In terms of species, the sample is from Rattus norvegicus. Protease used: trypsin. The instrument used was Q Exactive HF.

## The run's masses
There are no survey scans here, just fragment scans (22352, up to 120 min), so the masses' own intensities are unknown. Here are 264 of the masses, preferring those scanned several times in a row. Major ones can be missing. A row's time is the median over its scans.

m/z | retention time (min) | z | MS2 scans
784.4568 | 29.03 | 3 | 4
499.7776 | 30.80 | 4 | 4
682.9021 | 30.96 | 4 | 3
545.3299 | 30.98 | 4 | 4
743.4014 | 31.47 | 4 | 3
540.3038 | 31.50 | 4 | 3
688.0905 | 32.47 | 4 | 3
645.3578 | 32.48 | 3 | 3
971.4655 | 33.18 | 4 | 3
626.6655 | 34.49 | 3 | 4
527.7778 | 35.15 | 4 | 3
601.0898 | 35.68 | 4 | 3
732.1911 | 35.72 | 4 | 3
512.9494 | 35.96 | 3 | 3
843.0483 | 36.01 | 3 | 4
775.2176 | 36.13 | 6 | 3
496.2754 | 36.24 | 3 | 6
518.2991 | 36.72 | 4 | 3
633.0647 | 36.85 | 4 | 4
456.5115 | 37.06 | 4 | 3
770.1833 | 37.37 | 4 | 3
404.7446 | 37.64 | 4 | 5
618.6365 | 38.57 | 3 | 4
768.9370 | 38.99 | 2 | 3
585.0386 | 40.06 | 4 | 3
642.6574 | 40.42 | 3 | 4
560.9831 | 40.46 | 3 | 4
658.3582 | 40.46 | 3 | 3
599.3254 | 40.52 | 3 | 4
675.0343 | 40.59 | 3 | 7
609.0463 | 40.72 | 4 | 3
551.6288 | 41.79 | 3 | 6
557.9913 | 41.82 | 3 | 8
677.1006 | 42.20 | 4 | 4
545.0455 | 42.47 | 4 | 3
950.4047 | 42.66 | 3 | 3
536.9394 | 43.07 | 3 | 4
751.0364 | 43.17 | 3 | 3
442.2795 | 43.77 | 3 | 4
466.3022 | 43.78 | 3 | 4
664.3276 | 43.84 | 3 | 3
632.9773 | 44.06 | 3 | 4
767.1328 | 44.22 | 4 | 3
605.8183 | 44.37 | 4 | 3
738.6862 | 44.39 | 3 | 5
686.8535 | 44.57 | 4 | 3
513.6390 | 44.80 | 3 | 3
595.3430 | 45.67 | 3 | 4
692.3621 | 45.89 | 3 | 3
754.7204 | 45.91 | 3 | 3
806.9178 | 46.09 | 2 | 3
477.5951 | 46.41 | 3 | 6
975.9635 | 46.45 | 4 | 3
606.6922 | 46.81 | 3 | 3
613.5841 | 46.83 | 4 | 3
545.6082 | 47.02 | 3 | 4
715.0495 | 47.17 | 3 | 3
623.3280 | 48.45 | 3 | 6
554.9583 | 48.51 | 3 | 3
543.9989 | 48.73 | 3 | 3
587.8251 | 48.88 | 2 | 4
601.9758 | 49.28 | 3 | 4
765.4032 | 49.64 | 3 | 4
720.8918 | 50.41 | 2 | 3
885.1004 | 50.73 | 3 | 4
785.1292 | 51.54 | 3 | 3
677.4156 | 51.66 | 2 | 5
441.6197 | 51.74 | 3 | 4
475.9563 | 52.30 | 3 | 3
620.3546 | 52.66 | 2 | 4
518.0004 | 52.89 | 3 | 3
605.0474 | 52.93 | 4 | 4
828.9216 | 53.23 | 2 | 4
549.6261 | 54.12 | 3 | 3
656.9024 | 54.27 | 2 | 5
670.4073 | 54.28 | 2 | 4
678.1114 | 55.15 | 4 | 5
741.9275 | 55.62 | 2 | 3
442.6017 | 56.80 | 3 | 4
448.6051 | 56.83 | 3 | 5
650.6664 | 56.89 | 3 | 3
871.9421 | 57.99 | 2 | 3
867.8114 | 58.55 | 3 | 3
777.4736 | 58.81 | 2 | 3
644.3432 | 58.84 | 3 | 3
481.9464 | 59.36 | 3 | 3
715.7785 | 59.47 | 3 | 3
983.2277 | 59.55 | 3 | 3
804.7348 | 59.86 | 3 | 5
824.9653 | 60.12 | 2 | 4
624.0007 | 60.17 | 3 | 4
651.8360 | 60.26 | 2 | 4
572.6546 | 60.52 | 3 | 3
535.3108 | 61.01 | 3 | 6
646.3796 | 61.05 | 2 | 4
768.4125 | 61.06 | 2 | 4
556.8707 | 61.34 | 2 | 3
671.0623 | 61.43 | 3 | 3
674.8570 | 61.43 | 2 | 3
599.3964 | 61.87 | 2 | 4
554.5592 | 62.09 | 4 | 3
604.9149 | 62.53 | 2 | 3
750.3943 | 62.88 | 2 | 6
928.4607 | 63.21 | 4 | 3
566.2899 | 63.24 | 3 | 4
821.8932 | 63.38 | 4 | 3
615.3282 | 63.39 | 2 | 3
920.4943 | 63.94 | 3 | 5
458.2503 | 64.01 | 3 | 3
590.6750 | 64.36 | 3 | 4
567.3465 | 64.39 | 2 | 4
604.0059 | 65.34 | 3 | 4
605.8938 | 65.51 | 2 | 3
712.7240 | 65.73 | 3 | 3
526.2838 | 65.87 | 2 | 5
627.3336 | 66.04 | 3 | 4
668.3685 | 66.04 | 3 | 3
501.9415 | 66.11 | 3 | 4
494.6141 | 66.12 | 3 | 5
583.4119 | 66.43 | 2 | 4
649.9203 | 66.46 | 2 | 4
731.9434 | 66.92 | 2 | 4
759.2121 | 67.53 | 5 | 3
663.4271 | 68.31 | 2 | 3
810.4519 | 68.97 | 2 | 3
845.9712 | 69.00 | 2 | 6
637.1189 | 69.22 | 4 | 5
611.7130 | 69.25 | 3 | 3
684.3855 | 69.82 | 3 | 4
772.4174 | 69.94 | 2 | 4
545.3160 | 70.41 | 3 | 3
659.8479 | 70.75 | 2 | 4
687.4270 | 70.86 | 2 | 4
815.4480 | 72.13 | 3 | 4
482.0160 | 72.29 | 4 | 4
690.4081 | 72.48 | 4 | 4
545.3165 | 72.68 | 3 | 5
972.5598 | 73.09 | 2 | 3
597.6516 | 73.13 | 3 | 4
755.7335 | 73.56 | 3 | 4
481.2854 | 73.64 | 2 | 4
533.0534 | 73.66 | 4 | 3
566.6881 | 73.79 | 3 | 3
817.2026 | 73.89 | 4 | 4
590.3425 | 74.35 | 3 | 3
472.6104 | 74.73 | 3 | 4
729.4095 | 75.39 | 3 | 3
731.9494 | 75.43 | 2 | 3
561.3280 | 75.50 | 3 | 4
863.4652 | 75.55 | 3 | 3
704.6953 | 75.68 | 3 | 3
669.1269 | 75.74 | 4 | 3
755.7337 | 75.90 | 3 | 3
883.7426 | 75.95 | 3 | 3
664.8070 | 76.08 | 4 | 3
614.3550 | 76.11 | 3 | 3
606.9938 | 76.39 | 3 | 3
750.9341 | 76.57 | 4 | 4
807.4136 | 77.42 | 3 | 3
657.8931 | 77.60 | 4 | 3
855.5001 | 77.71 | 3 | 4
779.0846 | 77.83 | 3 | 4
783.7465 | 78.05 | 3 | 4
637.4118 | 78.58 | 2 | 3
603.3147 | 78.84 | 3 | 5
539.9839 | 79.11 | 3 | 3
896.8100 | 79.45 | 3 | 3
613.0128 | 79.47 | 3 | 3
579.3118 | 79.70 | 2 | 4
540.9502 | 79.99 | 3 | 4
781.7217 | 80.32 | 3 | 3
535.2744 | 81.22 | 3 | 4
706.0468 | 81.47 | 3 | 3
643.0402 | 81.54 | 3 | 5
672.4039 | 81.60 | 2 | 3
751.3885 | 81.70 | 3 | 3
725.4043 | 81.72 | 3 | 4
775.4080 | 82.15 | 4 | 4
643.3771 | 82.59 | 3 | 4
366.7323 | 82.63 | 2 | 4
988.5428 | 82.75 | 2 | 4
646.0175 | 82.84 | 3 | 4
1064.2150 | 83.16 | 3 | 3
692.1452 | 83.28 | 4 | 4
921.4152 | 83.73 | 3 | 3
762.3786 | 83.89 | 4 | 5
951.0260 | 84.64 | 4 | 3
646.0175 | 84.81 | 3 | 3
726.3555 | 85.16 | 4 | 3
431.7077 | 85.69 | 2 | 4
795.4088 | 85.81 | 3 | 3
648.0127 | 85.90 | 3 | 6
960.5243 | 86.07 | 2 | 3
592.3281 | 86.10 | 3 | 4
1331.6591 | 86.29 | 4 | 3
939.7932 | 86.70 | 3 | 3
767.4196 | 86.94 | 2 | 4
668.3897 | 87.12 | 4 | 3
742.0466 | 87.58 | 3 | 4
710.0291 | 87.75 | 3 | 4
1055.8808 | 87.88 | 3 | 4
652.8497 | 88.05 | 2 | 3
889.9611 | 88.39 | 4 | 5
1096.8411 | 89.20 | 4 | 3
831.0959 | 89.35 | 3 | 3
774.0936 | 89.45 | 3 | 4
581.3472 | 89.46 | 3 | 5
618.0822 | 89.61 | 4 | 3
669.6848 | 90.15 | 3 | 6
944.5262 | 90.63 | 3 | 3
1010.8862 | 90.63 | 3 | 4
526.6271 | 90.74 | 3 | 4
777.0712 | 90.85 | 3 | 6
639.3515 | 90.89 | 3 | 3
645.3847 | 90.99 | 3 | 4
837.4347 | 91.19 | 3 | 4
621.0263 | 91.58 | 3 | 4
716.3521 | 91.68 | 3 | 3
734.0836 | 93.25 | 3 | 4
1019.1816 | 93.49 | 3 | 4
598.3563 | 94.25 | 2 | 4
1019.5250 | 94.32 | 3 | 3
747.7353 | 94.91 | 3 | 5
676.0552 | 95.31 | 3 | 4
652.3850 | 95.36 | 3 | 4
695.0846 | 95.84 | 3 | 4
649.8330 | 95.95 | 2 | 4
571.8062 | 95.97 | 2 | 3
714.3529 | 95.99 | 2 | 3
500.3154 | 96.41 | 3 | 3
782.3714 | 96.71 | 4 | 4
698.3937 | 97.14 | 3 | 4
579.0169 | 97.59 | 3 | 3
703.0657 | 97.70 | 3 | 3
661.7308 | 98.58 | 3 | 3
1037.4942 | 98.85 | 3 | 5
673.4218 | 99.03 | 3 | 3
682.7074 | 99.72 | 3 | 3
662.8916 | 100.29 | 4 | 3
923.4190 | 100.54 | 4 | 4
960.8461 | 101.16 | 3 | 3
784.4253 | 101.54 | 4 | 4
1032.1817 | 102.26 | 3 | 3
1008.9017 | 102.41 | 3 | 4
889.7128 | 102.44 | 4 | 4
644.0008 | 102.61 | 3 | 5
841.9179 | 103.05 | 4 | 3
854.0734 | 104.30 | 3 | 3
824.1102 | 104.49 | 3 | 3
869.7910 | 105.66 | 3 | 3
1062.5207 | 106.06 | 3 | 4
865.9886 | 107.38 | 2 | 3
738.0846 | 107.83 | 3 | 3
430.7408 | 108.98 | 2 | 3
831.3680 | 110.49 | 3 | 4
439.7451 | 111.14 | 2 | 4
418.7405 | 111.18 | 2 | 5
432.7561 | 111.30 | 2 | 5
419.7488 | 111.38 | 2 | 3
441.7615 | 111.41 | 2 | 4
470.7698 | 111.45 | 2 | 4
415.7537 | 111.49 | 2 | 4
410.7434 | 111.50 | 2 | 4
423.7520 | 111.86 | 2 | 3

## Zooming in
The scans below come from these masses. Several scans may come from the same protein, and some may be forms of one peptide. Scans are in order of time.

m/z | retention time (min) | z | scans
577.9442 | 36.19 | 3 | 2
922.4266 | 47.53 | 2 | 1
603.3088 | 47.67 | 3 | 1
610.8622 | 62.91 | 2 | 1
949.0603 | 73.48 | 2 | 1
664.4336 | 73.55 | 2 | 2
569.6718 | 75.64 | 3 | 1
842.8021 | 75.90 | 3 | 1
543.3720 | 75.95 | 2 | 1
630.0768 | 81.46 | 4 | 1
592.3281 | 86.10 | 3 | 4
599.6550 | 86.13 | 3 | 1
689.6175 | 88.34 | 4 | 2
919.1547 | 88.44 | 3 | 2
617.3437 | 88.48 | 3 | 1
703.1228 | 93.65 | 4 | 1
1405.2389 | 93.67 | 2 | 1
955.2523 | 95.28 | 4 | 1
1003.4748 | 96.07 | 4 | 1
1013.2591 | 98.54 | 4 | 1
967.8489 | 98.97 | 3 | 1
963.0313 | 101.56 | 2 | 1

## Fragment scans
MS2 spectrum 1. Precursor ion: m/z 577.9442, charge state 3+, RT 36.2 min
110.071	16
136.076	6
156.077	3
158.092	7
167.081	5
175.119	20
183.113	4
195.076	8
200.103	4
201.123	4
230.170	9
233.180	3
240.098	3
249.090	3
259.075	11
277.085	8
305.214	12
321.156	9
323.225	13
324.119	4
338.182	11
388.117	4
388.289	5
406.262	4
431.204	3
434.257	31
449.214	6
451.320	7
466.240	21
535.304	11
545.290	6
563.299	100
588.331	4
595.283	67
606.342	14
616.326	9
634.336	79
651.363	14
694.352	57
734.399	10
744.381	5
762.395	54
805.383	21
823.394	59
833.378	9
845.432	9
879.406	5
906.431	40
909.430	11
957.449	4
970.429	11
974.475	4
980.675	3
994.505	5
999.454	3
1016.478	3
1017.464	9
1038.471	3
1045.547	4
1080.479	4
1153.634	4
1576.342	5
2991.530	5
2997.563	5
Marked peaks: 175.12 -> y1+ +R, 338.18 -> y2+ +Y, 466.24 -> y3+ +Q, 595.28 -> y4+ +E, 694.35 -> y5+ +V, 823.39 -> y6+ +E, 970.43 -> y7+ +M(ox), 434.26 -> b1+ +(tmtpro)-E, 563.30 -> b2+ +E, 634.34 -> b3+ +A, 762.40 -> b4+ +Q, 909.43 -> b5+ +M(ox), 1038.47 -> b6+ +E, 158.09 -> y1-NH3+, 321.16 -> y2-NH3+, 449.21 -> y3-NH3+, 805.38 -> y6-H2O+, 906.43 -> y7-CH4SO+, 1080.48 -> y8-H2O+, 545.29 -> b2-H2O+, 616.33 -> b3-H2O+, 744.38 -> b4-H2O+, 845.43 -> b5-CH4SO+, 974.48 -> b6-CH4SO+, 406.26 -> a1+, 535.30 -> a2+, 606.34 -> a3+, 734.40 -> a4+, 200.10 -> int(AQ), 249.09 -> int(M(ox)E-CO), 259.08 -> int(M(ox)E-H2O), 277.09 -> int(M(ox)E), 136.08 -> immonium Y, 305.21 -> cleaved tag
Best candidate: (tmtpro)-EEAQM(ox)EVEQYR, 0.99
Source protein: V-type proton ATPase subunit G (Atp6v1g2, F7EMR7)

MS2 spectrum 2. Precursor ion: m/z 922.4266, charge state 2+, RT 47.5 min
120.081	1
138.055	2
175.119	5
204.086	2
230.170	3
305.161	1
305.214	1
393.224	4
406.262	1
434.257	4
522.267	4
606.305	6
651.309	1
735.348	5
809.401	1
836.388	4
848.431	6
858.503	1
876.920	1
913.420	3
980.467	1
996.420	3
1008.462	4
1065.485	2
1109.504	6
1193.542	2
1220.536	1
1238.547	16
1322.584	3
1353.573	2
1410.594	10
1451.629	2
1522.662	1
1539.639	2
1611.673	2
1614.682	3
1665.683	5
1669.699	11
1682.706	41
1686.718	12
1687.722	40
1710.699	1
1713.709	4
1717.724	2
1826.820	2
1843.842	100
Marked peaks: 175.12 -> y1+ +R, 393.22 -> y3+ +AF, 522.27 -> y4+ +E, 651.31 -> y5+ +E, 836.39 -> y7+ +GQ, 996.42 -> y8+ +C(cam), 1109.50 -> y9+ +L, 1238.55 -> y10+ +E, 1353.57 -> y11+ +D, 1410.59 -> y12+ +G, 434.26 -> b1+ +(tmtpro)-E, 606.31 -> b3+ +GD, 735.35 -> b4+ +E, 848.43 -> b5+ +L, 1008.46 -> b6+ +C(cam), 1065.49 -> b7+ +G, 1193.54 -> b8+ +Q, 1322.58 -> b9+ +E, 1451.63 -> b10+ +E, 1522.66 -> b11+ +A, 305.16 -> y2-NH3+, 1220.54 -> y10-H2O+, 406.26 -> a1+, 980.47 -> a6+, 913.42 -> prec-H2O++, 1843.84 -> prec+, 120.08 -> immonium F, 305.21 -> cleaved tag
Best candidate: (tmtpro)-EGDELC(cam)GQEEAFR, 0.99
Source protein: Nitric oxide synthase 1 (Nos1, P29476)

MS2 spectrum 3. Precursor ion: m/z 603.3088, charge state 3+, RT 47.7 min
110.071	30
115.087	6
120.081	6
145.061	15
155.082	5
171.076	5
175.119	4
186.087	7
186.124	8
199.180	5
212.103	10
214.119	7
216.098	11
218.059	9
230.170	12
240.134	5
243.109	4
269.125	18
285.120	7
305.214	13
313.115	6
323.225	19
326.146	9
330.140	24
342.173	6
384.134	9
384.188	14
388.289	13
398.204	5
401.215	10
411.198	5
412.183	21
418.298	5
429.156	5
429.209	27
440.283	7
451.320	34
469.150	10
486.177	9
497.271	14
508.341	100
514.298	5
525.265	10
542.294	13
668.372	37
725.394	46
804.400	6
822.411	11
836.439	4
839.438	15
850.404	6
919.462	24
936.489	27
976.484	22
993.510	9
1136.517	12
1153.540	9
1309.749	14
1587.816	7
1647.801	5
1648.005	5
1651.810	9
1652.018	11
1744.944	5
Marked peaks: 451.32 -> y1+ +K(tmtpro), 508.34 -> y2+ +G, 668.37 -> y3+ +C(cam), 725.39 -> y4+ +G, 839.44 -> y5+ +N, 936.49 -> y6+ +P, 993.51 -> y7+ +G, 1153.54 -> y8+ +C(cam), 145.06 -> b2+ +SG, 216.10 -> b3+ +A, 330.14 -> b4+ +N, 429.21 -> b5+ +V, 542.29 -> b6+ +L, 822.41 -> y5-NH3+, 919.46 -> y6-NH3+, 976.48 -> y7-NH3+, 1136.52 -> y8-NH3+, 313.12 -> b4-NH3+, 411.20 -> b5-H2O+, 412.18 -> b5-NH3+, 525.27 -> b6-NH3+, 401.22 -> a5+, 514.30 -> a6+, 155.08 -> int(GP), 186.09 -> int(AN), 186.12 -> int(NV-CO), 212.10 -> int(PN), 214.12 -> int(NV), 218.06 -> int(C(cam)G), 243.11 -> int(GAN), 269.13 -> int(GPN), 326.15 -> int(GPNG), 429.16 -> int(C(cam)GPN), 486.18 -> int(PNGC(cam)G), 305.21 -> cleaved tag
Best candidate: SGANVLIC(cam)GPNGC(cam)GK(tmtpro), 0.99
Source protein: ATP-binding cassette sub-family D member 3 (Abcd3, P16970)

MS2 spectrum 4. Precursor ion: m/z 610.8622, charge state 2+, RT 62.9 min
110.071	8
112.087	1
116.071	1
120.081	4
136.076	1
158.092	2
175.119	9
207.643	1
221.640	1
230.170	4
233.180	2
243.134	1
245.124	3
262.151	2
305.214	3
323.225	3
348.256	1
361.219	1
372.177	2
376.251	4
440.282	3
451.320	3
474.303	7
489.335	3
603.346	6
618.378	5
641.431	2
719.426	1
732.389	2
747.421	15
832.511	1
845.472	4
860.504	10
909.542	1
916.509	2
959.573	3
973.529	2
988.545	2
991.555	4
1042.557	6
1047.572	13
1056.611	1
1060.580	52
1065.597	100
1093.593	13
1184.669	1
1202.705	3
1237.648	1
Marked peaks: 175.12 -> y1+ +R, 262.15 -> y2+ +S, 361.22 -> y3+ +V, 474.30 -> y4+ +L, 603.35 -> y5+ +E, 732.39 -> y6+ +E, 845.47 -> y7+ +L, 376.25 -> b1+ +(tmtpro)-A, 489.34 -> b2+ +L, 618.38 -> b3+ +E, 747.42 -> b4+ +E, 860.50 -> b5+ +L, 959.57 -> b6+ +V, 158.09 -> y1-NH3+, 245.12 -> y2-NH3+, 348.26 -> a1+, 719.43 -> a4+, 832.51 -> a5+, 372.18 -> int(LEE), 112.09 -> immonium R-NH3, 305.21 -> cleaved tag
Best candidate: (tmtpro)-ALEELVSR, 0.99
Source protein: TBC domain-containing protein (Tbc1d22b, A6JJV3)

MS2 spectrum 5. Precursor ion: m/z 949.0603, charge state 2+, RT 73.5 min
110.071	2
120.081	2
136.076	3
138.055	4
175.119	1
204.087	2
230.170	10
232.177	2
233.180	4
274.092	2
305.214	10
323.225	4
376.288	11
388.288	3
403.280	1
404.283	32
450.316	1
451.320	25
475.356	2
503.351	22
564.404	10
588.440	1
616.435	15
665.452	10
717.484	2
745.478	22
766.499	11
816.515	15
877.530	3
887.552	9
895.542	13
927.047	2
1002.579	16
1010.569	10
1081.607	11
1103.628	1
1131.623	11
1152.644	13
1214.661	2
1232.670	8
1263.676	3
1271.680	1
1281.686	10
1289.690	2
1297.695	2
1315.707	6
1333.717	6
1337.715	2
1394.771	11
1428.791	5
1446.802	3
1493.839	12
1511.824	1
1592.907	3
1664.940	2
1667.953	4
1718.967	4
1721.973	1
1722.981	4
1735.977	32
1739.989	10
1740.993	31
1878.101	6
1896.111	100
Marked peaks: 451.32 -> y1+ +K(tmtpro), 564.40 -> y2+ +L, 665.45 -> y3+ +T, 766.50 -> y4+ +T, 895.54 -> y5+ +E, 1010.57 -> y6+ +D, 1081.61 -> y7+ +A, 1152.64 -> y8+ +A, 1281.69 -> y9+ +E, 1394.77 -> y10+ +L, 1493.84 -> y11+ +V, 404.28 -> b1+ +(tmtpro)-V, 503.35 -> b2+ +V, 616.44 -> b3+ +L, 745.48 -> b4+ +E, 816.52 -> b5+ +A, 887.55 -> b6+ +A, 1002.58 -> b7+ +D, 1131.62 -> b8+ +E, 1232.67 -> b9+ +T, 1333.72 -> b10+ +T, 1446.80 -> b11+ +L, 877.53 -> y5-H2O+, 1263.68 -> y9-H2O+, 1214.66 -> b9-H2O+, 1315.71 -> b10-H2O+, 1428.79 -> b11-H2O+, 376.29 -> a1+, 475.36 -> a2+, 588.44 -> a3+, 717.48 -> a4+, 1103.63 -> a8+, 305.21 -> cleaved tag
Best candidate: (tmtpro)-VVLEAADETTLK(tmtpro), 0.99
Source protein: peptidyl-tRNA hydrolase (Ptrhd1, D3ZBG6)

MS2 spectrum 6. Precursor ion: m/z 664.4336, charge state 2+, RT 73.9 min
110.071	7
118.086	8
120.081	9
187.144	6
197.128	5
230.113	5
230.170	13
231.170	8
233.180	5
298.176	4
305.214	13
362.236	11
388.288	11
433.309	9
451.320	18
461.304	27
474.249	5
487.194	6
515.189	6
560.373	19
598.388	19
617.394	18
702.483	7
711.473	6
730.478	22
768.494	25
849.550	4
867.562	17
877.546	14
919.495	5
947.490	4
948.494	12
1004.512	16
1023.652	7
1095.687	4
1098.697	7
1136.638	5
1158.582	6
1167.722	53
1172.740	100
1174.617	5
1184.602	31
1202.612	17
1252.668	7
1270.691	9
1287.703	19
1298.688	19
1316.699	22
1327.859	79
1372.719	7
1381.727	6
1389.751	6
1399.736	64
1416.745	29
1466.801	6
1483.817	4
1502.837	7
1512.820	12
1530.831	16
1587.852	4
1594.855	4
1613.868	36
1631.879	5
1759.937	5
Marked peaks: 451.32 -> y1+ +K(tmtpro), 598.39 -> y2+ +F, 711.47 -> y3+ +L, 768.49 -> y4+ +G, 867.56 -> y5+ +V, 362.24 -> b1+ +(tmtpro)-G, 461.30 -> b2+ +V, 560.37 -> b3+ +V, 617.39 -> b4+ +G, 730.48 -> b5+ +L, 877.55 -> b6+ +F, 433.31 -> a2+, 702.48 -> a5+, 849.55 -> a6+, 1327.86 -> prec+, 120.08 -> immonium F, 305.21 -> cleaved tag
Best candidate: (tmtpro)-GVVGLFK(tmtpro), 0.99
Source protein: SET binding factor 1 (Sbf1, M0RAP5)

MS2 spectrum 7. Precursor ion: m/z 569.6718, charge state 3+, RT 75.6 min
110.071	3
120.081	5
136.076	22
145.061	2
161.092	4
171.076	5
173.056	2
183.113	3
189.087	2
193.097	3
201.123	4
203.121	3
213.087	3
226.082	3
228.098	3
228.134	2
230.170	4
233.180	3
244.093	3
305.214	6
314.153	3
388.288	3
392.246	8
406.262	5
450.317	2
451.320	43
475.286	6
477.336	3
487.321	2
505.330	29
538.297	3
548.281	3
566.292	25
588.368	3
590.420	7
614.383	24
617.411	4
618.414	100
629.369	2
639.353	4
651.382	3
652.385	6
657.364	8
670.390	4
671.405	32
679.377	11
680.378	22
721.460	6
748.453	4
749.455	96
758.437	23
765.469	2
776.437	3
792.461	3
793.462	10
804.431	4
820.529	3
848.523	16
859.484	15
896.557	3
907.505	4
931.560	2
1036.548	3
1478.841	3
Marked peaks: 451.32 -> y1+ +K(tmtpro), 614.38 -> y2+ +Y, 671.41 -> y3+ +G, 758.44 -> y4+ +S, 859.48 -> y5+ +T, 392.25 -> b1+ +(tmtpro)-S, 505.33 -> b2+ +L, 618.41 -> b3+ +L, 749.46 -> b4+ +M, 848.52 -> b5+ +V, 487.32 -> b2-H2O+, 931.56 -> b6-H2O+, 477.34 -> a2+, 590.42 -> a3+, 721.46 -> a4+, 820.53 -> a5+, 145.06 -> int(SG), 161.09 -> int(TS-CO), 171.08 -> int(TS-H2O), 183.11 -> int(VT-H2O), 189.09 -> int(TS), 201.12 -> int(VT), 136.08 -> immonium Y, 305.21 -> cleaved tag
Best candidate: (tmtpro)-SLLMVTSGYK(tmtpro), 0.99
Source protein: EFR3 homolog A (Efr3a, A0ABK0LXL3)

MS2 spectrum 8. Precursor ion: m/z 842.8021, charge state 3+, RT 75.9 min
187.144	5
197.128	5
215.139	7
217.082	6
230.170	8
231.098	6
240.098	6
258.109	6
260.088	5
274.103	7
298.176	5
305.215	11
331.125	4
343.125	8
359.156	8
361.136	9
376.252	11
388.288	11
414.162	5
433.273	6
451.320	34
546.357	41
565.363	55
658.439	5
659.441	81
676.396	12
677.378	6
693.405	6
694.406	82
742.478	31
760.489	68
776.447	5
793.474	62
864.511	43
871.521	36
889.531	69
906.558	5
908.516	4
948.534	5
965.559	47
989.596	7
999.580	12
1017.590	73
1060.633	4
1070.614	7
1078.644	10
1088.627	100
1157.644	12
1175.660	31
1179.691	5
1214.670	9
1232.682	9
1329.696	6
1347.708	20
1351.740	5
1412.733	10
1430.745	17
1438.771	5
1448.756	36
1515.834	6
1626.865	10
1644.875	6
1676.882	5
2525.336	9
Marked peaks: 451.32 -> y1+ +K(tmtpro), 565.36 -> y2+ +N, 694.41 -> y3+ +E, 793.47 -> y4+ +V, 864.51 -> y5+ +A, 965.56 -> y6+ +T, 1078.64 -> y7+ +L, 1179.69 -> y8+ +T, 1351.74 -> y10+ +GD, 1438.77 -> y11+ +S, 376.25 -> b1+ +(tmtpro)-A, 433.27 -> b2+ +G, 546.36 -> b3+ +L, 659.44 -> b4+ +L, 760.49 -> b5+ +T, 889.53 -> b6+ +E, 1017.59 -> b7+ +Q, 1088.63 -> b8+ +A, 1175.66 -> b9+ +S, 1232.68 -> b10+ +G, 1347.71 -> b11+ +D, 1448.76 -> b12+ +T, 676.40 -> y3-H2O+, 677.38 -> y3-NH3+, 776.45 -> y4-NH3+, 948.53 -> y6-NH3+, 1060.63 -> y7-H2O+, 742.48 -> b5-H2O+, 871.52 -> b6-H2O+, 999.58 -> b7-H2O+, 1070.61 -> b8-H2O+, 1157.64 -> b9-H2O+, 1214.67 -> b10-H2O+, 1329.70 -> b11-H2O+, 1430.75 -> b12-H2O+, 1644.88 -> b14-H2O+, 989.60 -> a7+, 187.14 -> int(LT-CO), 197.13 -> int(LT-H2O), 215.14 -> int(LT), 217.08 -> int(DT), 231.10 -> int(TE), 240.10 -> int(EQ-H2O), 258.11 -> int(EQ), 260.09 -> int(SGD), 274.10 -> int(GDT), 331.13 -> int(ASGD), 359.16 -> int(TEQ), 361.14 -> int(SGDT), 305.22 -> cleaved tag
Best candidate: (tmtpro)-AGLLTEQASGDTLTAVENK(tmtpro), 0.99
Source protein: Vacuolar protein sorting-associated protein 33B (Vps33b, Q63616)

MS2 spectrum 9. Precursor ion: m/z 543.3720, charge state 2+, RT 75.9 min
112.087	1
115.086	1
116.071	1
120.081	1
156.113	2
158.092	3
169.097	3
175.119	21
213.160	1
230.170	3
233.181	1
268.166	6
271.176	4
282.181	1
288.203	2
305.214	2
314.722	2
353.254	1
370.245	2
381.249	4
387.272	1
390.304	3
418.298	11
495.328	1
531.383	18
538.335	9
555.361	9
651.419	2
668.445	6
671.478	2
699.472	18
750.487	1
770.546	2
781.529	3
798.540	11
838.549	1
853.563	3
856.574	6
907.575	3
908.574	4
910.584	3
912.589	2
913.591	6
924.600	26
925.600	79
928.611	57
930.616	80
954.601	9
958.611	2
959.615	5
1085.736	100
Marked peaks: 175.12 -> y1+ +R, 288.20 -> y2+ +L, 387.27 -> y3+ +V, 555.36 -> y5+ +PA, 668.45 -> y6+ +L, 418.30 -> b1+ +(tmtpro)-L, 531.38 -> b2+ +L, 699.47 -> b4+ +PA, 798.54 -> b5+ +V, 158.09 -> y1-NH3+, 271.18 -> y2-NH3+, 370.25 -> y3-NH3+, 538.34 -> y5-NH3+, 651.42 -> y6-NH3+, 390.30 -> a1+, 671.48 -> a4+, 770.55 -> a5+, 1085.74 -> prec+, 268.17 -> int(PAV), 282.18 -> int(LPA), 381.25 -> int(LPAV), 112.09 -> immonium R-NH3, 305.21 -> cleaved tag
Best candidate: (tmtpro)-LLPAVLR, 0.95; (tmtpro)-ILPAVLR, 0.05
These differ only by I and L, which have the same mass.
Source protein: SET binding factor 1 (Sbf1, M0RAP5)

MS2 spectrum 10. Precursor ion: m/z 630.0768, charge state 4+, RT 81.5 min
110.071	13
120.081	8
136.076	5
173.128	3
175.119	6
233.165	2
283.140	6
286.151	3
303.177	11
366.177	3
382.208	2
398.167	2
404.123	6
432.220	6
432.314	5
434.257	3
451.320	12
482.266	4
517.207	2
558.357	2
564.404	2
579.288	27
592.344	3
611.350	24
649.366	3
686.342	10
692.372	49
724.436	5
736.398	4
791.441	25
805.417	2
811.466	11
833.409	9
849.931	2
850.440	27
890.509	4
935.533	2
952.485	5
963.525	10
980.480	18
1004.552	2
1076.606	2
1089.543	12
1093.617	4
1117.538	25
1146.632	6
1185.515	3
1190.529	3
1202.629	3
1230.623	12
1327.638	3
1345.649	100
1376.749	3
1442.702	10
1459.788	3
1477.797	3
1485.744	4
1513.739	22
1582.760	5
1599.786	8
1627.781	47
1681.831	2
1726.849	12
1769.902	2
Marked peaks: 175.12 -> y1+ +R, 303.18 -> y2+ +Q, 432.22 -> y3+ +E, 579.29 -> y4+ +F, 692.37 -> y5+ +L, 791.44 -> y6+ +V, 890.51 -> y7+ +V, 1004.55 -> y8+ +N, 434.26 -> b1+ +(tmtpro)-E, 686.34 -> b3+ +HD, 833.41 -> b4+ +F, 980.48 -> b5+ +F, 1117.54 -> b6+ +H, 1230.62 -> b7+ +L, 1345.65 -> b8+ +D, 1442.70 -> b9+ +P, 1513.74 -> b10+ +A, 1627.78 -> b11+ +N, 1726.85 -> b12+ +V, 286.15 -> y2-NH3+, 1327.64 -> b8-H2O+, 805.42 -> a4+, 952.49 -> a5+, 1089.54 -> a6+, 1202.63 -> a7+, 1485.74 -> a10+, 1599.79 -> a11+, 283.14 -> int(PAN), 366.18 -> int(HLD), 382.21 -> int(PANV), 398.17 -> int(DPAN), 110.07 -> immonium H, 120.08 -> immonium F
Best candidate: (tmtpro)-EHDFFHLDPANVVLFEQR, 0.99
Source protein: UDP-N-acetylhexosamine pyrophosphorylase-like protein 1 (Uap1l1, B5DEH4)

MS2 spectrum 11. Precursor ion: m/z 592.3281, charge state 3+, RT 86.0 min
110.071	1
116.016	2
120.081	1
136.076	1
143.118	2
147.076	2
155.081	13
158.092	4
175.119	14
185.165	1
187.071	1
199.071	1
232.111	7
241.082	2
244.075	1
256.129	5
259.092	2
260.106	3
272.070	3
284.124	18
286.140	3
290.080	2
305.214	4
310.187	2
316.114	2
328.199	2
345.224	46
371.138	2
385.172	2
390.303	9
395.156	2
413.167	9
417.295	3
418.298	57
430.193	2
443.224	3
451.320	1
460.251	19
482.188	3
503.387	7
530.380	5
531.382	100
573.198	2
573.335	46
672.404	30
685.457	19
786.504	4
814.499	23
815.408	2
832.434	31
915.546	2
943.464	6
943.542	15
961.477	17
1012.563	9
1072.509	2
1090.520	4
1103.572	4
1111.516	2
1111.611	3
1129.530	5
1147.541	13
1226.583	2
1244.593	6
Marked peaks: 175.12 -> y1+ +R, 345.22 -> y3+ +GL, 460.25 -> y4+ +D, 573.34 -> y5+ +L, 672.40 -> y6+ +V, 832.43 -> y7+ +C(cam), 961.48 -> y8+ +E, 1090.52 -> y9+ +E, 1147.54 -> y10+ +G, 1244.59 -> y11+ +P, 418.30 -> b1+ +(tmtpro)-L, 531.38 -> b2+ +L, 685.46 -> b4+ +PG, 814.50 -> b5+ +E, 943.54 -> b6+ +E, 1103.57 -> b7+ +C(cam), 158.09 -> y1-NH3+, 328.20 -> y3-NH3+, 443.22 -> y4-NH3+, 815.41 -> y7-NH3+, 943.46 -> y8-H2O+, 1072.51 -> y9-H2O+, 1129.53 -> y10-H2O+, 1226.58 -> y11-H2O+, 390.30 -> a1+, 503.39 -> a2+, 786.50 -> a5+, 915.55 -> a6+, 155.08 -> int(PG), 187.07 -> int(GE), 232.11 -> int(C(cam)V-CO), 241.08 -> int(EE-H2O), 259.09 -> int(EE), 260.11 -> int(C(cam)V), 272.07 -> int(EC(cam)-H2O), 284.12 -> int(PGE), 286.14 -> int(LDG), 290.08 -> int(EC(cam)), 316.11 -> int(GEE), 413.17 -> int(PGEE), 573.20 -> int(PGEEC(cam)), 305.21 -> cleaved tag
Best candidate: (tmtpro)-LLPGEEC(cam)VLDGLR, 0.99
Source protein: SET binding factor 1 (Sbf1, M0RAP5)

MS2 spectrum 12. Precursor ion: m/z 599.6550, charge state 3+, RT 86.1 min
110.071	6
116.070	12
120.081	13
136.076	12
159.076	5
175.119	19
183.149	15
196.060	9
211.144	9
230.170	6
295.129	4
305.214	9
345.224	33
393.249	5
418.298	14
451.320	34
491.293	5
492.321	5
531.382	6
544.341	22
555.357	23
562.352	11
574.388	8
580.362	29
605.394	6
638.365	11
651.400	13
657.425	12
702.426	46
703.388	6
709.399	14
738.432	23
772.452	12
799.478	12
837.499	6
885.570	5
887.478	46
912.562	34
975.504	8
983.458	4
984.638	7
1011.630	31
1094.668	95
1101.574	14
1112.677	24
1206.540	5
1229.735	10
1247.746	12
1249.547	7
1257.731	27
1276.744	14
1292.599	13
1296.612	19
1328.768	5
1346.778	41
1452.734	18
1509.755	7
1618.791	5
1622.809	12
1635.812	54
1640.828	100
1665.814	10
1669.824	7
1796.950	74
Marked peaks: 175.12 -> y1+ +R, 345.22 -> y3+ +GL, 983.46 -> y8+, 418.30 -> b1+ +(tmtpro)-L, 531.38 -> b2+ +L, 1452.73 -> b10+, 1509.76 -> b11+ +G, 1249.55 -> y11-NH3+, 1796.95 -> prec+, 305.21 -> cleaved tag
Best candidate: (tmtpro)-LLPGEEC(cam)VLDGLR, carrying a sodium ion in place of a proton (+21.982 Da) at an undetermined site, 0.40; another sequence or form, 0.60
Source protein: SET binding factor 1 (Sbf1, M0RAP5), if the peptide is right

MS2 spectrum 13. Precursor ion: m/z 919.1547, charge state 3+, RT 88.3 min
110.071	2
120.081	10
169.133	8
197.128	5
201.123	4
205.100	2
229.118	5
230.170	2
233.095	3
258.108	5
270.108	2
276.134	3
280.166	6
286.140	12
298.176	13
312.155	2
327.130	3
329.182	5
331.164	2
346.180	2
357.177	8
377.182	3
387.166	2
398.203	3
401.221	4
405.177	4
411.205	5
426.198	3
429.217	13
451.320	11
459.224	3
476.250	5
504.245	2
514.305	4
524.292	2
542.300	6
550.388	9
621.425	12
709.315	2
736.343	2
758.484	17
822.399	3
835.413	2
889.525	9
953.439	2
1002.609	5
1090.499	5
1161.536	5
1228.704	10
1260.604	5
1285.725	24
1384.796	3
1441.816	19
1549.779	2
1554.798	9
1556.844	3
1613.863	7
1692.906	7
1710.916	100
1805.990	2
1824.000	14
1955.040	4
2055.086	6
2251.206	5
Marked peaks: 451.32 -> y1+ +K(tmtpro), 550.39 -> y2+ +V, 621.43 -> y3+ +A, 758.48 -> y4+ +H, 889.53 -> y5+ +M, 1002.61 -> y6+ +L, 1228.70 -> y8+ +PE, 1285.73 -> y9+ +G, 1384.80 -> y10+ +V, 1441.82 -> y11+ +G, 1556.84 -> y12+ +D, 1613.86 -> y13+ +G, 1710.92 -> y14+ +P, 1824.00 -> y15+ +L, 1955.04 -> y16+ +M, 229.12 -> b2+ +VE, 286.14 -> b3+ +G, 357.18 -> b4+ +A, 504.25 -> b5+ +F, 1692.91 -> y14-H2O+, 1805.99 -> y15-H2O+, 201.12 -> a2+, 329.18 -> a4+, 476.25 -> a5+, 169.13 -> int(PV-CO), 197.13 -> int(PV), 205.10 -> int(TM-CO), 233.10 -> int(TM), 258.11 -> int(EGA), 270.11 -> int(PGD), 276.13 -> int(GAF), 280.17 -> int(PVT-H2O), 298.18 -> int(PVT), 327.13 -> int(PGDG), 346.18 -> int(TML), 405.18 -> int(EGAF), 426.20 -> int(PGDGV), 429.22 -> int(PVTM), 542.30 -> int(PVTML), 110.07 -> immonium H, 120.08 -> immonium F
Best candidate: VEGAFPVTMLPGDGVGPELMHAVK(tmtpro), 0.99
Source protein: Isocitrate dehydrogenase [NAD] subunit beta, mitochondrial (Idh3B, Q68FX0)

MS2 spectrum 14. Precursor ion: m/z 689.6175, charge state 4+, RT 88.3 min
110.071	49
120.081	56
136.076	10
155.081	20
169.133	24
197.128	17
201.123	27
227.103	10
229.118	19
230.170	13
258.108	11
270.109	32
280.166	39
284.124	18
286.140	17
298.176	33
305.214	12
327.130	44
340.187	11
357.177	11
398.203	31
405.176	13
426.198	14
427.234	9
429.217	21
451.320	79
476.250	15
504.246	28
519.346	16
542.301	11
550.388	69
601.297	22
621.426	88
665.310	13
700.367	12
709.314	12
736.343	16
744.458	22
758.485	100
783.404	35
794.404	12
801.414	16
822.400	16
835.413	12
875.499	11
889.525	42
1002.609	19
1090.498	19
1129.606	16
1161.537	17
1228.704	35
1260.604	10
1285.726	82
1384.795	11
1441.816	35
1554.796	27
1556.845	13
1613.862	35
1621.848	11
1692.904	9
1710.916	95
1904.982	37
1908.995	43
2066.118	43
The same neutral mass as scan 13, in a different charge state and at about the same time. The peaks in common include scan 13's y6+, y8+, y9+, y10+, y11+, y12+, y13+ and y14+.
Marked peaks: 451.32 -> y1+ +K(tmtpro), 550.39 -> y2+ +V, 621.43 -> y3+ +A, 758.49 -> y4+ +H, 889.53 -> y5+ +M, 1002.61 -> y6+ +L, 1228.70 -> y8+ +PE, 1285.73 -> y9+ +G, 1384.80 -> y10+ +V, 1441.82 -> y11+ +G, 1556.85 -> y12+ +D, 1613.86 -> y13+ +G, 1710.92 -> y14+ +P, 229.12 -> b2+ +VE, 286.14 -> b3+ +G, 357.18 -> b4+ +A, 504.25 -> b5+ +F, 601.30 -> b6+ +P, 700.37 -> b7+ +V, 801.41 -> b8+ +T, 1692.90 -> y14-H2O+, 783.40 -> b8-H2O+, 201.12 -> a2+, 476.25 -> a5+, 155.08 -> int(PG), 169.13 -> int(PV-CO), 197.13 -> int(PV), 227.10 -> int(PE), 258.11 -> int(EGA), 270.11 -> int(PGD), 280.17 -> int(PVT-H2O), 284.12 -> int(GPE), 298.18 -> int(PVT), 327.13 -> int(PGDG), 340.19 -> int(PEL), 405.18 -> int(EGAF), 426.20 -> int(PGDGV), 429.22 -> int(PVTM), 542.30 -> int(PVTML), 110.07 -> immonium H, 120.08 -> immonium F, 305.21 -> cleaved tag
Best candidate: VEGAFPVTMLPGDGVGPELMHAVK(tmtpro), 0.99
Source protein: Isocitrate dehydrogenase [NAD] subunit beta, mitochondrial (Idh3B, Q68FX0)

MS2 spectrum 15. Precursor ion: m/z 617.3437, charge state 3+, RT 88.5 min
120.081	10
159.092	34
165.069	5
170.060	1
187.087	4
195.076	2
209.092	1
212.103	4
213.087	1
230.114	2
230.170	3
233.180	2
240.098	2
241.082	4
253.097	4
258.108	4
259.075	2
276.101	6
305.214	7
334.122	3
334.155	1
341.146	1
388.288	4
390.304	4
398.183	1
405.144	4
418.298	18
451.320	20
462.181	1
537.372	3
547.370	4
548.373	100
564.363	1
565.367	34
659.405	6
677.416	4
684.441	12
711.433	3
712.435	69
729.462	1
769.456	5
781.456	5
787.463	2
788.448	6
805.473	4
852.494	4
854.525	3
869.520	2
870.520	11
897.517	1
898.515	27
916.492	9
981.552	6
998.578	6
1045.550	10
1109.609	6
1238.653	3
Marked peaks: 451.32 -> y1+ +K(tmtpro), 548.37 -> y2+ +P, 677.42 -> y3+ +E, 805.47 -> y4+ +Q, 418.30 -> b1+ +(tmtpro)-L, 565.37 -> b2+ +F, 712.44 -> b3+ +F, 898.52 -> b4+ +W, 1045.55 -> b5+ +M(ox), 659.41 -> y3-H2O+, 787.46 -> y4-H2O+, 788.45 -> y4-NH3+, 981.55 -> b5-CH4SO+, 1109.61 -> b6-CH4SO+, 1238.65 -> b7-CH4SO+, 390.30 -> a1+, 537.37 -> a2+, 684.44 -> a3+, 870.52 -> a4+, 230.11 -> int(QE-CO), 240.10 -> int(QE-H2O), 258.11 -> int(QE), 276.10 -> int(M(ox)Q), 334.12 -> int(WM(ox)), 334.16 -> int(FW), 405.14 -> int(M(ox)QE), 462.18 -> int(WM(ox)Q), 120.08 -> immonium F, 159.09 -> immonium W, 305.21 -> cleaved tag
Best candidate: (tmtpro)-LFFWM(ox)QEPK(tmtpro), 0.99
Source protein: Proteasomal ubiquitin receptor ADRM1 (Adrm1, Q9JMB5)

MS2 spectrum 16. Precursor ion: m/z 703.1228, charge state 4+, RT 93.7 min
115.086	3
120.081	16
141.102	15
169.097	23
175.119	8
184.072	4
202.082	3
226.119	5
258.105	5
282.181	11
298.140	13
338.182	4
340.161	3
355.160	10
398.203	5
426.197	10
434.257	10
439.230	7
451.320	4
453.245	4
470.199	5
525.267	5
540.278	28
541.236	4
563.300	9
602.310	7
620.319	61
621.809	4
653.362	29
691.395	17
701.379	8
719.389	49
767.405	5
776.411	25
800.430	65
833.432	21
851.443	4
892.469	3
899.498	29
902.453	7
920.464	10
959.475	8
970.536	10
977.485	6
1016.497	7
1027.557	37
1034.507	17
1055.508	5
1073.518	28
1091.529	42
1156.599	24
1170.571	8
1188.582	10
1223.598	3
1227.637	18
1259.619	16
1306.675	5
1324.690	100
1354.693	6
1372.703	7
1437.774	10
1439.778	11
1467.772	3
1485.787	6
Marked peaks: 175.12 -> y1+ +R, 338.18 -> y2+ +Y, 439.23 -> y3+ +T, 540.28 -> y4+ +T, 653.36 -> y5+ +L, 800.43 -> y6+ +F, 899.50 -> y7+ +V, 970.54 -> y8+ +A, 1027.56 -> y9+ +G, 1156.60 -> y10+ +E, 1227.64 -> y11+ +A, 1324.69 -> y12+ +P, 1437.77 -> y13+ +L, 434.26 -> b1+ +(tmtpro)-E, 563.30 -> b2+ +E, 620.32 -> b3+ +G, 719.39 -> b4+ +V, 776.41 -> b5+ +G, 833.43 -> b6+ +G, 920.46 -> b7+ +S, 977.49 -> b8+ +G, 1034.51 -> b9+ +G, 1091.53 -> b10+ +G, 1188.58 -> b11+ +P, 1259.62 -> b12+ +A, 1372.70 -> b13+ +L, 1485.79 -> b14+ +L, 1306.68 -> y12-H2O+, 602.31 -> b3-H2O+, 701.38 -> b4-H2O+, 902.45 -> b7-H2O+, 959.48 -> b8-H2O+, 1016.50 -> b9-H2O+, 1073.52 -> b10-H2O+, 1170.57 -> b11-H2O+, 1354.69 -> b13-H2O+, 1467.77 -> b14-H2O+, 691.40 -> a4+, 892.47 -> a7+, 141.10 -> int(PA-CO), 169.10 -> int(PA), 184.07 -> int(GGS-H2O), 202.08 -> int(GGS), 226.12 -> int(GPA), 282.18 -> int(PAL), 298.14 -> int(PAE), 355.16 -> int(PAEG), 426.20 -> int(PAEGA), 525.27 -> int(PAEGAV), 120.08 -> immonium F
Best candidate: (tmtpro)-EEGVGGSGGGPALLPAEGAVFLTTYR, 0.99
Source protein: SET binding factor 1 (Sbf1, M0RAP5)

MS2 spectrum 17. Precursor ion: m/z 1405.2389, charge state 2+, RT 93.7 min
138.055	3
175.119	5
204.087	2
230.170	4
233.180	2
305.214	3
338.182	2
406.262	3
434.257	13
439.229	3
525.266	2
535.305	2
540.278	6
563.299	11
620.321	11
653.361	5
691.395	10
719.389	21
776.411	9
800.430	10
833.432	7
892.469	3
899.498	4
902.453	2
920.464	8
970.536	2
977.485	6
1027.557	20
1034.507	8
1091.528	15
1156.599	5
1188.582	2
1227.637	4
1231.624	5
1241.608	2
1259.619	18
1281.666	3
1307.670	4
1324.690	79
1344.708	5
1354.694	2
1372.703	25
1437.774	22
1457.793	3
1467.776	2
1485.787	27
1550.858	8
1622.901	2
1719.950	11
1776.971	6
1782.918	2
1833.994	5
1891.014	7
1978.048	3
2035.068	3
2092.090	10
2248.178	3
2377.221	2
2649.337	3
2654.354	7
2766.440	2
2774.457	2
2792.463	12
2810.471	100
Same neutral mass as scan 16, at another charge and at about the same time. Recurring here: that scan's y6+, y7+, y8+, y9+, y10+, y11+, y12+ and y13+.
Marked peaks: 175.12 -> y1+ +R, 338.18 -> y2+ +Y, 439.23 -> y3+ +T, 540.28 -> y4+ +T, 653.36 -> y5+ +L, 800.43 -> y6+ +F, 899.50 -> y7+ +V, 970.54 -> y8+ +A, 1027.56 -> y9+ +G, 1156.60 -> y10+ +E, 1227.64 -> y11+ +A, 1324.69 -> y12+ +P, 1437.77 -> y13+ +L, 1550.86 -> y14+ +L, 434.26 -> b1+ +(tmtpro)-E, 563.30 -> b2+ +E, 620.32 -> b3+ +G, 719.39 -> b4+ +V, 776.41 -> b5+ +G, 833.43 -> b6+ +G, 920.46 -> b7+ +S, 977.49 -> b8+ +G, 1034.51 -> b9+ +G, 1091.53 -> b10+ +G, 1188.58 -> b11+ +P, 1259.62 -> b12+ +A, 1372.70 -> b13+ +L, 1485.79 -> b14+ +L, 1782.92 -> b17+ +PAE, 1307.67 -> y12-NH3+, 902.45 -> b7-H2O+, 1241.61 -> b12-H2O+, 1354.69 -> b13-H2O+, 1467.78 -> b14-H2O+, 406.26 -> a1+, 535.31 -> a2+, 691.40 -> a4+, 892.47 -> a7+, 1231.62 -> a12+, 1344.71 -> a13+, 1457.79 -> a14+, 525.27 -> int(PAEGAV), 305.21 -> cleaved tag
Best candidate: (tmtpro)-EEGVGGSGGGPALLPAEGAVFLTTYR, 0.99
Source protein: SET binding factor 1 (Sbf1, M0RAP5)

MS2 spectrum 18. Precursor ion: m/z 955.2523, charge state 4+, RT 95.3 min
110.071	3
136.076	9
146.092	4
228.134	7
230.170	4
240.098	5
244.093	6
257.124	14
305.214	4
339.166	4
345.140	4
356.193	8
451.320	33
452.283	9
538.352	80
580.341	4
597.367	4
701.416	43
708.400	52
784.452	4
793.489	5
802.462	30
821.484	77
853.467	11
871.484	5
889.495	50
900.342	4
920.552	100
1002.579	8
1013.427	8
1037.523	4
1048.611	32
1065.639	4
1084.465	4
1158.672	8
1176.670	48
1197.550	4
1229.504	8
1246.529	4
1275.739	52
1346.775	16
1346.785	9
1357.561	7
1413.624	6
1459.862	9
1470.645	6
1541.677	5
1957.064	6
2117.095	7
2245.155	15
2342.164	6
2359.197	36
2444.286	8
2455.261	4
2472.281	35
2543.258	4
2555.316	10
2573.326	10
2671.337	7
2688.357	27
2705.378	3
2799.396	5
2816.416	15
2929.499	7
Marked peaks: 451.32 -> y1+ +K(tmtpro), 538.35 -> y2+ +S, 701.42 -> y3+ +Y, 802.46 -> y4+ +T, 889.50 -> y5+ +S, 1002.58 -> y6+ +L, 2543.26 -> y20+, 452.28 -> b1+ +(tmtpro)-F, 580.34 -> b2+ +Q, 708.40 -> b3+ +Q, 821.48 -> b4+ +L, 920.55 -> b5+ +V, 1048.61 -> b6+ +Q, 1176.67 -> b7+ +Q, 1275.74 -> b8+ +V, 1346.78 -> b9+ +A, 1459.86 -> b10+ +L, 1957.06 -> b15+, 2117.10 -> b16+ +C(cam), 2245.16 -> b17+ +Q, 2359.20 -> b18+ +N, 2472.28 -> b19+ +L, 2573.33 -> b20+ +T, 2688.36 -> b21+ +D, 2816.42 -> b22+ +Q, 2929.50 -> b23+ +L, 784.45 -> y4-H2O+, 871.48 -> y5-H2O+, 2342.16 -> b18-NH3+, 2455.26 -> b19-NH3+, 2555.32 -> b20-H2O+, 2671.34 -> b21-NH3+, 2799.40 -> b22-NH3+, 793.49 -> a4+, 2444.29 -> a19+, 228.13 -> int(VQ), 244.09 -> int(DQ), 257.12 -> int(QQ), 345.14 -> int(TDQ), 356.19 -> int(VQQ), 110.07 -> immonium H, 136.08 -> immonium Y, 305.21 -> cleaved tag
Best candidate: (tmtpro)-FQQLVQQVALGTMAHC(cam)QNLTDQLSTYSK(tmtpro), 0.99
Source protein: Elongation factor Ts, mitochondrial (Tsfm, Q9QYU2)

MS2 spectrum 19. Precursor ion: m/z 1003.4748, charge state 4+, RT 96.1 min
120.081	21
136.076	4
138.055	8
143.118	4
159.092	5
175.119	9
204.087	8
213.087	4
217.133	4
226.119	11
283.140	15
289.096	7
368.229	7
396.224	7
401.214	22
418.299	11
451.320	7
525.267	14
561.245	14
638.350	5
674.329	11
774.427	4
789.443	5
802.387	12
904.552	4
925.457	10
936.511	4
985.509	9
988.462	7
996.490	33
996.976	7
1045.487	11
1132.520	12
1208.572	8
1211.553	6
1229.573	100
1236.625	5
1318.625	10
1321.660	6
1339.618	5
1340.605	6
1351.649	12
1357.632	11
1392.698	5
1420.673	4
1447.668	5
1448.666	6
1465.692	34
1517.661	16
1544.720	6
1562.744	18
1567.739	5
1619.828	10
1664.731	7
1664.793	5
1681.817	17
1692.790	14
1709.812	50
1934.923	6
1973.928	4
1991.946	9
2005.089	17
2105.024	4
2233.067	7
Marked peaks: 175.12 -> y1+ +R, 401.21 -> y3+ +PE, 561.25 -> y4+ +C(cam), 674.33 -> y5+ +L, 802.39 -> y6+ +Q, 988.46 -> y7+ +W, 1045.49 -> y8+ +G, 1132.52 -> y9+ +S, 1229.57 -> y10+ +P, 1357.63 -> y11+ +Q, 1517.66 -> y12+ +C(cam), 1664.73 -> y13+ +F, 1236.63 -> b7+, 1351.65 -> b8+ +D, 1465.69 -> b9+ +N, 1562.74 -> b10+ +P, 1709.81 -> b11+ +F, 1934.92 -> b13+ +PQ, 1991.95 -> b14+ +G, 2105.02 -> b15+ +I, 1211.55 -> y10-H2O+, 1339.62 -> y11-H2O+, 1340.61 -> y11-NH3+, 789.44 -> b4-NH3+, 1447.67 -> b9-H2O+, 1448.67 -> b9-NH3+, 1544.72 -> b10-H2O+, 1692.79 -> b11-NH3+, 1973.93 -> b14-H2O+, 1318.63 -> b19-H2O++, 217.13 -> a2+, 1681.82 -> a11+, 226.12 -> int(PQ), 283.14 -> int(PQG), 289.10 -> int(C(cam)Q), 396.22 -> int(PQGI), 525.27 -> int(PQGIE), 638.35 -> int(PQGIEL), 774.43 -> int(PEK(tmtpro)D), 120.08 -> immonium F, 159.09 -> immonium W
Best candidate: FPEK(tmtpro)DWEDNPFPQGIELFC(cam)QPSGWQLC(cam)PER, 0.99
Source protein: SET binding factor 1 (Sbf1, M0RAP5)

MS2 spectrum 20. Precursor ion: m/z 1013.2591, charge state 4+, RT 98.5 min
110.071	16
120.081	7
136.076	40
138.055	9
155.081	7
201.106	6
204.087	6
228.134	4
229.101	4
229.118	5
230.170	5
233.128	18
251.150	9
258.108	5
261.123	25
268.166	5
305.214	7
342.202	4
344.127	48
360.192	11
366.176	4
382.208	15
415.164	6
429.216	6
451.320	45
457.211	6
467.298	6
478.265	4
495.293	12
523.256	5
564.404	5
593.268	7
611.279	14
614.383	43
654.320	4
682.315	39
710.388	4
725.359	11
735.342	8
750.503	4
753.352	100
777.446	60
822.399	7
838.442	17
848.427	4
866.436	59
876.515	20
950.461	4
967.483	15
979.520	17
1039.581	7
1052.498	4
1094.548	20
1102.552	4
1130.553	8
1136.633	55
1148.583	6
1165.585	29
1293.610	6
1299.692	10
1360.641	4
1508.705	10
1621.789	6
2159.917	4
Marked peaks: 451.32 -> y1+ +K(tmtpro), 614.38 -> y2+ +Y, 777.45 -> y3+ +Y, 876.52 -> y4+ +V, 1039.58 -> y5+ +Y, 1136.63 -> y6+ +P, 1299.69 -> y7+ +Y, 251.15 -> b2+ +HL, 366.18 -> b3+ +D, 611.28 -> b6+ +SSA, 682.32 -> b7+ +A, 753.35 -> b8+ +A, 866.44 -> b9+ +I, 979.52 -> b10+ +I, 1094.55 -> b11+ +D, 1165.59 -> b12+ +A, 1508.71 -> b15+ +PMD, 1621.79 -> b16+ +I, 593.27 -> b6-H2O+, 735.34 -> b8-H2O+, 848.43 -> b9-H2O+, 654.32 -> a7+, 725.36 -> a8+, 838.44 -> a9+, 155.08 -> int(PG), 201.11 -> int(PM-CO), 228.13 -> int(LN), 229.10 -> int(PM), 229.12 -> int(LD), 233.13 -> int(YP-CO), 258.11 -> int(QE), 261.12 -> int(YP), 268.17 -> int(IPG), 342.20 -> int(IID), 344.13 -> int(PMD), 360.19 -> int(PYV), 382.21 -> int(PGLN), 415.16 -> int(DAPM), 457.21 -> int(PMDI), 495.29 -> int(PGLNL), 523.26 -> int(YPYV), 110.07 -> immonium H, 136.08 -> immonium Y, 305.21 -> cleaved tag
Best candidate: HLDSSAAAIIDAPMDIPGLNLSQQEYYPYVYYK(tmtpro), 0.99
Source protein: V-type proton ATPase subunit C 1 (Atp6v1c1, Q5FVI6)

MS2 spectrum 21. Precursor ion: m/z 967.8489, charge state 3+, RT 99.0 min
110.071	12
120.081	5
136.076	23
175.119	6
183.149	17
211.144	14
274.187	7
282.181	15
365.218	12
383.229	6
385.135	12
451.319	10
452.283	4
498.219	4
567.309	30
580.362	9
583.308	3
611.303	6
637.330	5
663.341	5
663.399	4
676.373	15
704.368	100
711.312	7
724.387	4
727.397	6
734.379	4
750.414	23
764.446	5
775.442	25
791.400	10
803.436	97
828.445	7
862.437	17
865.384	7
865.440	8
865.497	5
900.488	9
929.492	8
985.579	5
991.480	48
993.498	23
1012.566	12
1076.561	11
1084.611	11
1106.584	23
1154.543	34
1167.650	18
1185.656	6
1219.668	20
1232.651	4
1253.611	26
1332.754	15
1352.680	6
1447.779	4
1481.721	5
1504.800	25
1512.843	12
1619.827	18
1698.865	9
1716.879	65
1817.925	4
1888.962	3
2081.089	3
Marked peaks: 175.12 -> y1+ +R, 274.19 -> y2+ +V, 637.33 -> y5+ +SFE, 750.41 -> y6+ +L, 865.44 -> y7+ +D, 993.50 -> y8+ +Q, 1106.58 -> y9+ +I, 1219.67 -> y10+ +L, 1332.75 -> y11+ +I, 1447.78 -> y12+ +D, 724.39 -> y12++, 1504.80 -> y13+ +G, 1619.83 -> y14+ +N(deam), 1716.88 -> y15+ +P, 1817.93 -> y16+ +T, 1888.96 -> y17+ +A, 452.28 -> b1+ +(tmtpro)-F, 567.31 -> b2+ +D, 704.37 -> b3+ +H, 803.44 -> b4+ +V, 900.49 -> b5+ +P, 1084.61 -> b7+ +LA, 1185.66 -> b8+ +T, 1076.56 -> b17++, 1698.87 -> y15-H2O+, 2081.09 -> y19-H2O+, 1167.65 -> b8-H2O+, 676.37 -> a3+, 775.44 -> a4+, 183.15 -> int(PL-CO), 211.14 -> int(PL), 282.18 -> int(PLA), 383.23 -> int(PLAT), 385.14 -> int(PN(deam)GD), 498.22 -> int(PN(deam)GDI), 611.30 -> int(PN(deam)GDIL), 110.07 -> immonium H, 120.08 -> immonium F
Best candidate: (tmtpro)-FDHVPLATPN(deam)GDILIQDLSFEVR, 0.99
Source protein: ATP-binding cassette sub-family D member 3 (Abcd3, P16970)

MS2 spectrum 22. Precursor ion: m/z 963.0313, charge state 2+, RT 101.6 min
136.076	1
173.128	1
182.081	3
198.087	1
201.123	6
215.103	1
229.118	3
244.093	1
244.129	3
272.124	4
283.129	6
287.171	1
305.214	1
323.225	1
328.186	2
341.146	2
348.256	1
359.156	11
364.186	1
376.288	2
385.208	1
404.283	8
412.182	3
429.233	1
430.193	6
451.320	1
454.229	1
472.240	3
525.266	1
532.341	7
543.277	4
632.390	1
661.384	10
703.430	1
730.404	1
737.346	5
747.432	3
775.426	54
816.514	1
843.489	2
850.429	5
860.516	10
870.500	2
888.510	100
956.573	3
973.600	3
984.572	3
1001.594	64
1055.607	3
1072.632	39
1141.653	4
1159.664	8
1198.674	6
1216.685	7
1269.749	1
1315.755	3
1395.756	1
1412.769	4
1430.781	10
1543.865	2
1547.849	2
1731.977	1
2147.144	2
Marked peaks: 182.08 -> y1+ +Y, 283.13 -> y2+ +T, 404.28 -> b1+ +(tmtpro)-V, 532.34 -> b2+ +Q, 661.38 -> b3+ +E, 775.43 -> b4+ +N, 888.51 -> b5+ +L, 1001.59 -> b6+ +L, 1072.63 -> b7+ +A, 1159.66 -> b8+ +S, 1216.69 -> b9+ +G, 1315.76 -> b10+ +V, 1430.78 -> b11+ +D, 1543.87 -> b12+ +L, 364.19 -> y3-H2O+, 870.50 -> b5-H2O+, 984.57 -> b6-NH3+, 1055.61 -> b7-NH3+, 1141.65 -> b8-H2O+, 1198.67 -> b9-H2O+, 1412.77 -> b11-H2O+, 376.29 -> a1+, 747.43 -> a4+, 860.52 -> a5+, 973.60 -> a6+, 173.13 -> int(VT-CO), 201.12 -> int(VT), 215.10 -> int(VD), 229.12 -> int(DL), 244.09 -> int(EN), 244.13 -> int(SGV), 272.12 -> int(GVD), 328.19 -> int(VDL), 359.16 -> int(SGVD), 385.21 -> int(GVDL), 429.23 -> int(DLVT), 136.08 -> immonium Y, 305.21 -> cleaved tag
Best candidate: (tmtpro)-VQENLLASGVDLVTY, 0.99
Source protein: V-type proton ATPase subunit C 1 (Atp6v1c1, Q5FVI6)

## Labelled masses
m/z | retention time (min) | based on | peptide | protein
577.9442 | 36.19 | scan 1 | (tmtpro)-EEAQM(ox)EVEQYR | Atp6v1g2
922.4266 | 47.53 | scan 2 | (tmtpro)-EGDELC(cam)GQEEAFR | Nos1
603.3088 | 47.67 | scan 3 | SGANVLIC(cam)GPNGC(cam)GK(tmtpro) | Abcd3
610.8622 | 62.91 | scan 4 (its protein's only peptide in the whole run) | (tmtpro)-ALEELVSR | Tbc1d22b (rests on one peptide)
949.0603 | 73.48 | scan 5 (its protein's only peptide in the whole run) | (tmtpro)-VVLEAADETTLK(tmtpro) | Ptrhd1 (rests on one peptide)
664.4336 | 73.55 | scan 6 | (tmtpro)-GVVGLFK(tmtpro) | Sbf1
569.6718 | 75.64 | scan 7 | (tmtpro)-SLLMVTSGYK(tmtpro) | Efr3a
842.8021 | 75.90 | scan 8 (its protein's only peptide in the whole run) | (tmtpro)-AGLLTEQASGDTLTAVENK(tmtpro) | Vps33b (rests on one peptide)
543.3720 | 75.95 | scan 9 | (tmtpro)-LLPAVLR | Sbf1
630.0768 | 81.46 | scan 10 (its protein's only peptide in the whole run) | (tmtpro)-EHDFFHLDPANVVLFEQR | Uap1l1 (rests on one peptide)
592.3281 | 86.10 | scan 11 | (tmtpro)-LLPGEEC(cam)VLDGLR | Sbf1
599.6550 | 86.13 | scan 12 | (tmtpro)-LLPGEEC(cam)VLDGLR and a sodium ion in place of a proton (+21.982 Da), position not fixed by the fragments (only a guess) | Sbf1, if the peptide is right
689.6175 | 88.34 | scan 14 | VEGAFPVTMLPGDGVGPELMHAVK(tmtpro) | Idh3B
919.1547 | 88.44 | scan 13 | VEGAFPVTMLPGDGVGPELMHAVK(tmtpro) | Idh3B
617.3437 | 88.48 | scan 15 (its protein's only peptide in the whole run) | (tmtpro)-LFFWM(ox)QEPK(tmtpro) | Adrm1 (rests on one peptide)
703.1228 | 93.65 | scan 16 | (tmtpro)-EEGVGGSGGGPALLPAEGAVFLTTYR | Sbf1
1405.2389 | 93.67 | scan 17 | (tmtpro)-EEGVGGSGGGPALLPAEGAVFLTTYR | Sbf1
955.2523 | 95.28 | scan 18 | (tmtpro)-FQQLVQQVALGTMAHC(cam)QNLTDQLSTYSK(tmtpro) | Tsfm
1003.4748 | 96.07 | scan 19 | FPEK(tmtpro)DWEDNPFPQGIELFC(cam)QPSGWQLC(cam)PER | Sbf1
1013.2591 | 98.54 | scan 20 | HLDSSAAAIIDAPMDIPGLNLSQQEYYPYVYYK(tmtpro) | Atp6v1c1
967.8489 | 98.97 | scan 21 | (tmtpro)-FDHVPLATPN(deam)GDILIQDLSFEVR | Abcd3
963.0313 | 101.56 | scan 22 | (tmtpro)-VQENLLASGVDLVTY | Atp6v1c1

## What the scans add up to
- Scans 3 and 21: 2 peptides of ATP-binding cassette sub-family D member 3 (Abcd3, P16970). These scans cover residues 442-479 of its 659 residues.
- Scans 6, 9, 11, 16, 17 and 19: 5 peptides of SET binding factor 1 (Sbf1, M0RAP5). These scans cover residues 31-60, 584-590, 889-901, 910-935 and 1216-1222 of its 1893 residues. Scan 12 may belong here too.
- Scans 20 and 22: 2 peptides of V-type proton ATPase subunit C 1 (Atp6v1c1, Q5FVI6). These scans cover residues 87-101 and 341-373 of its 382 residues.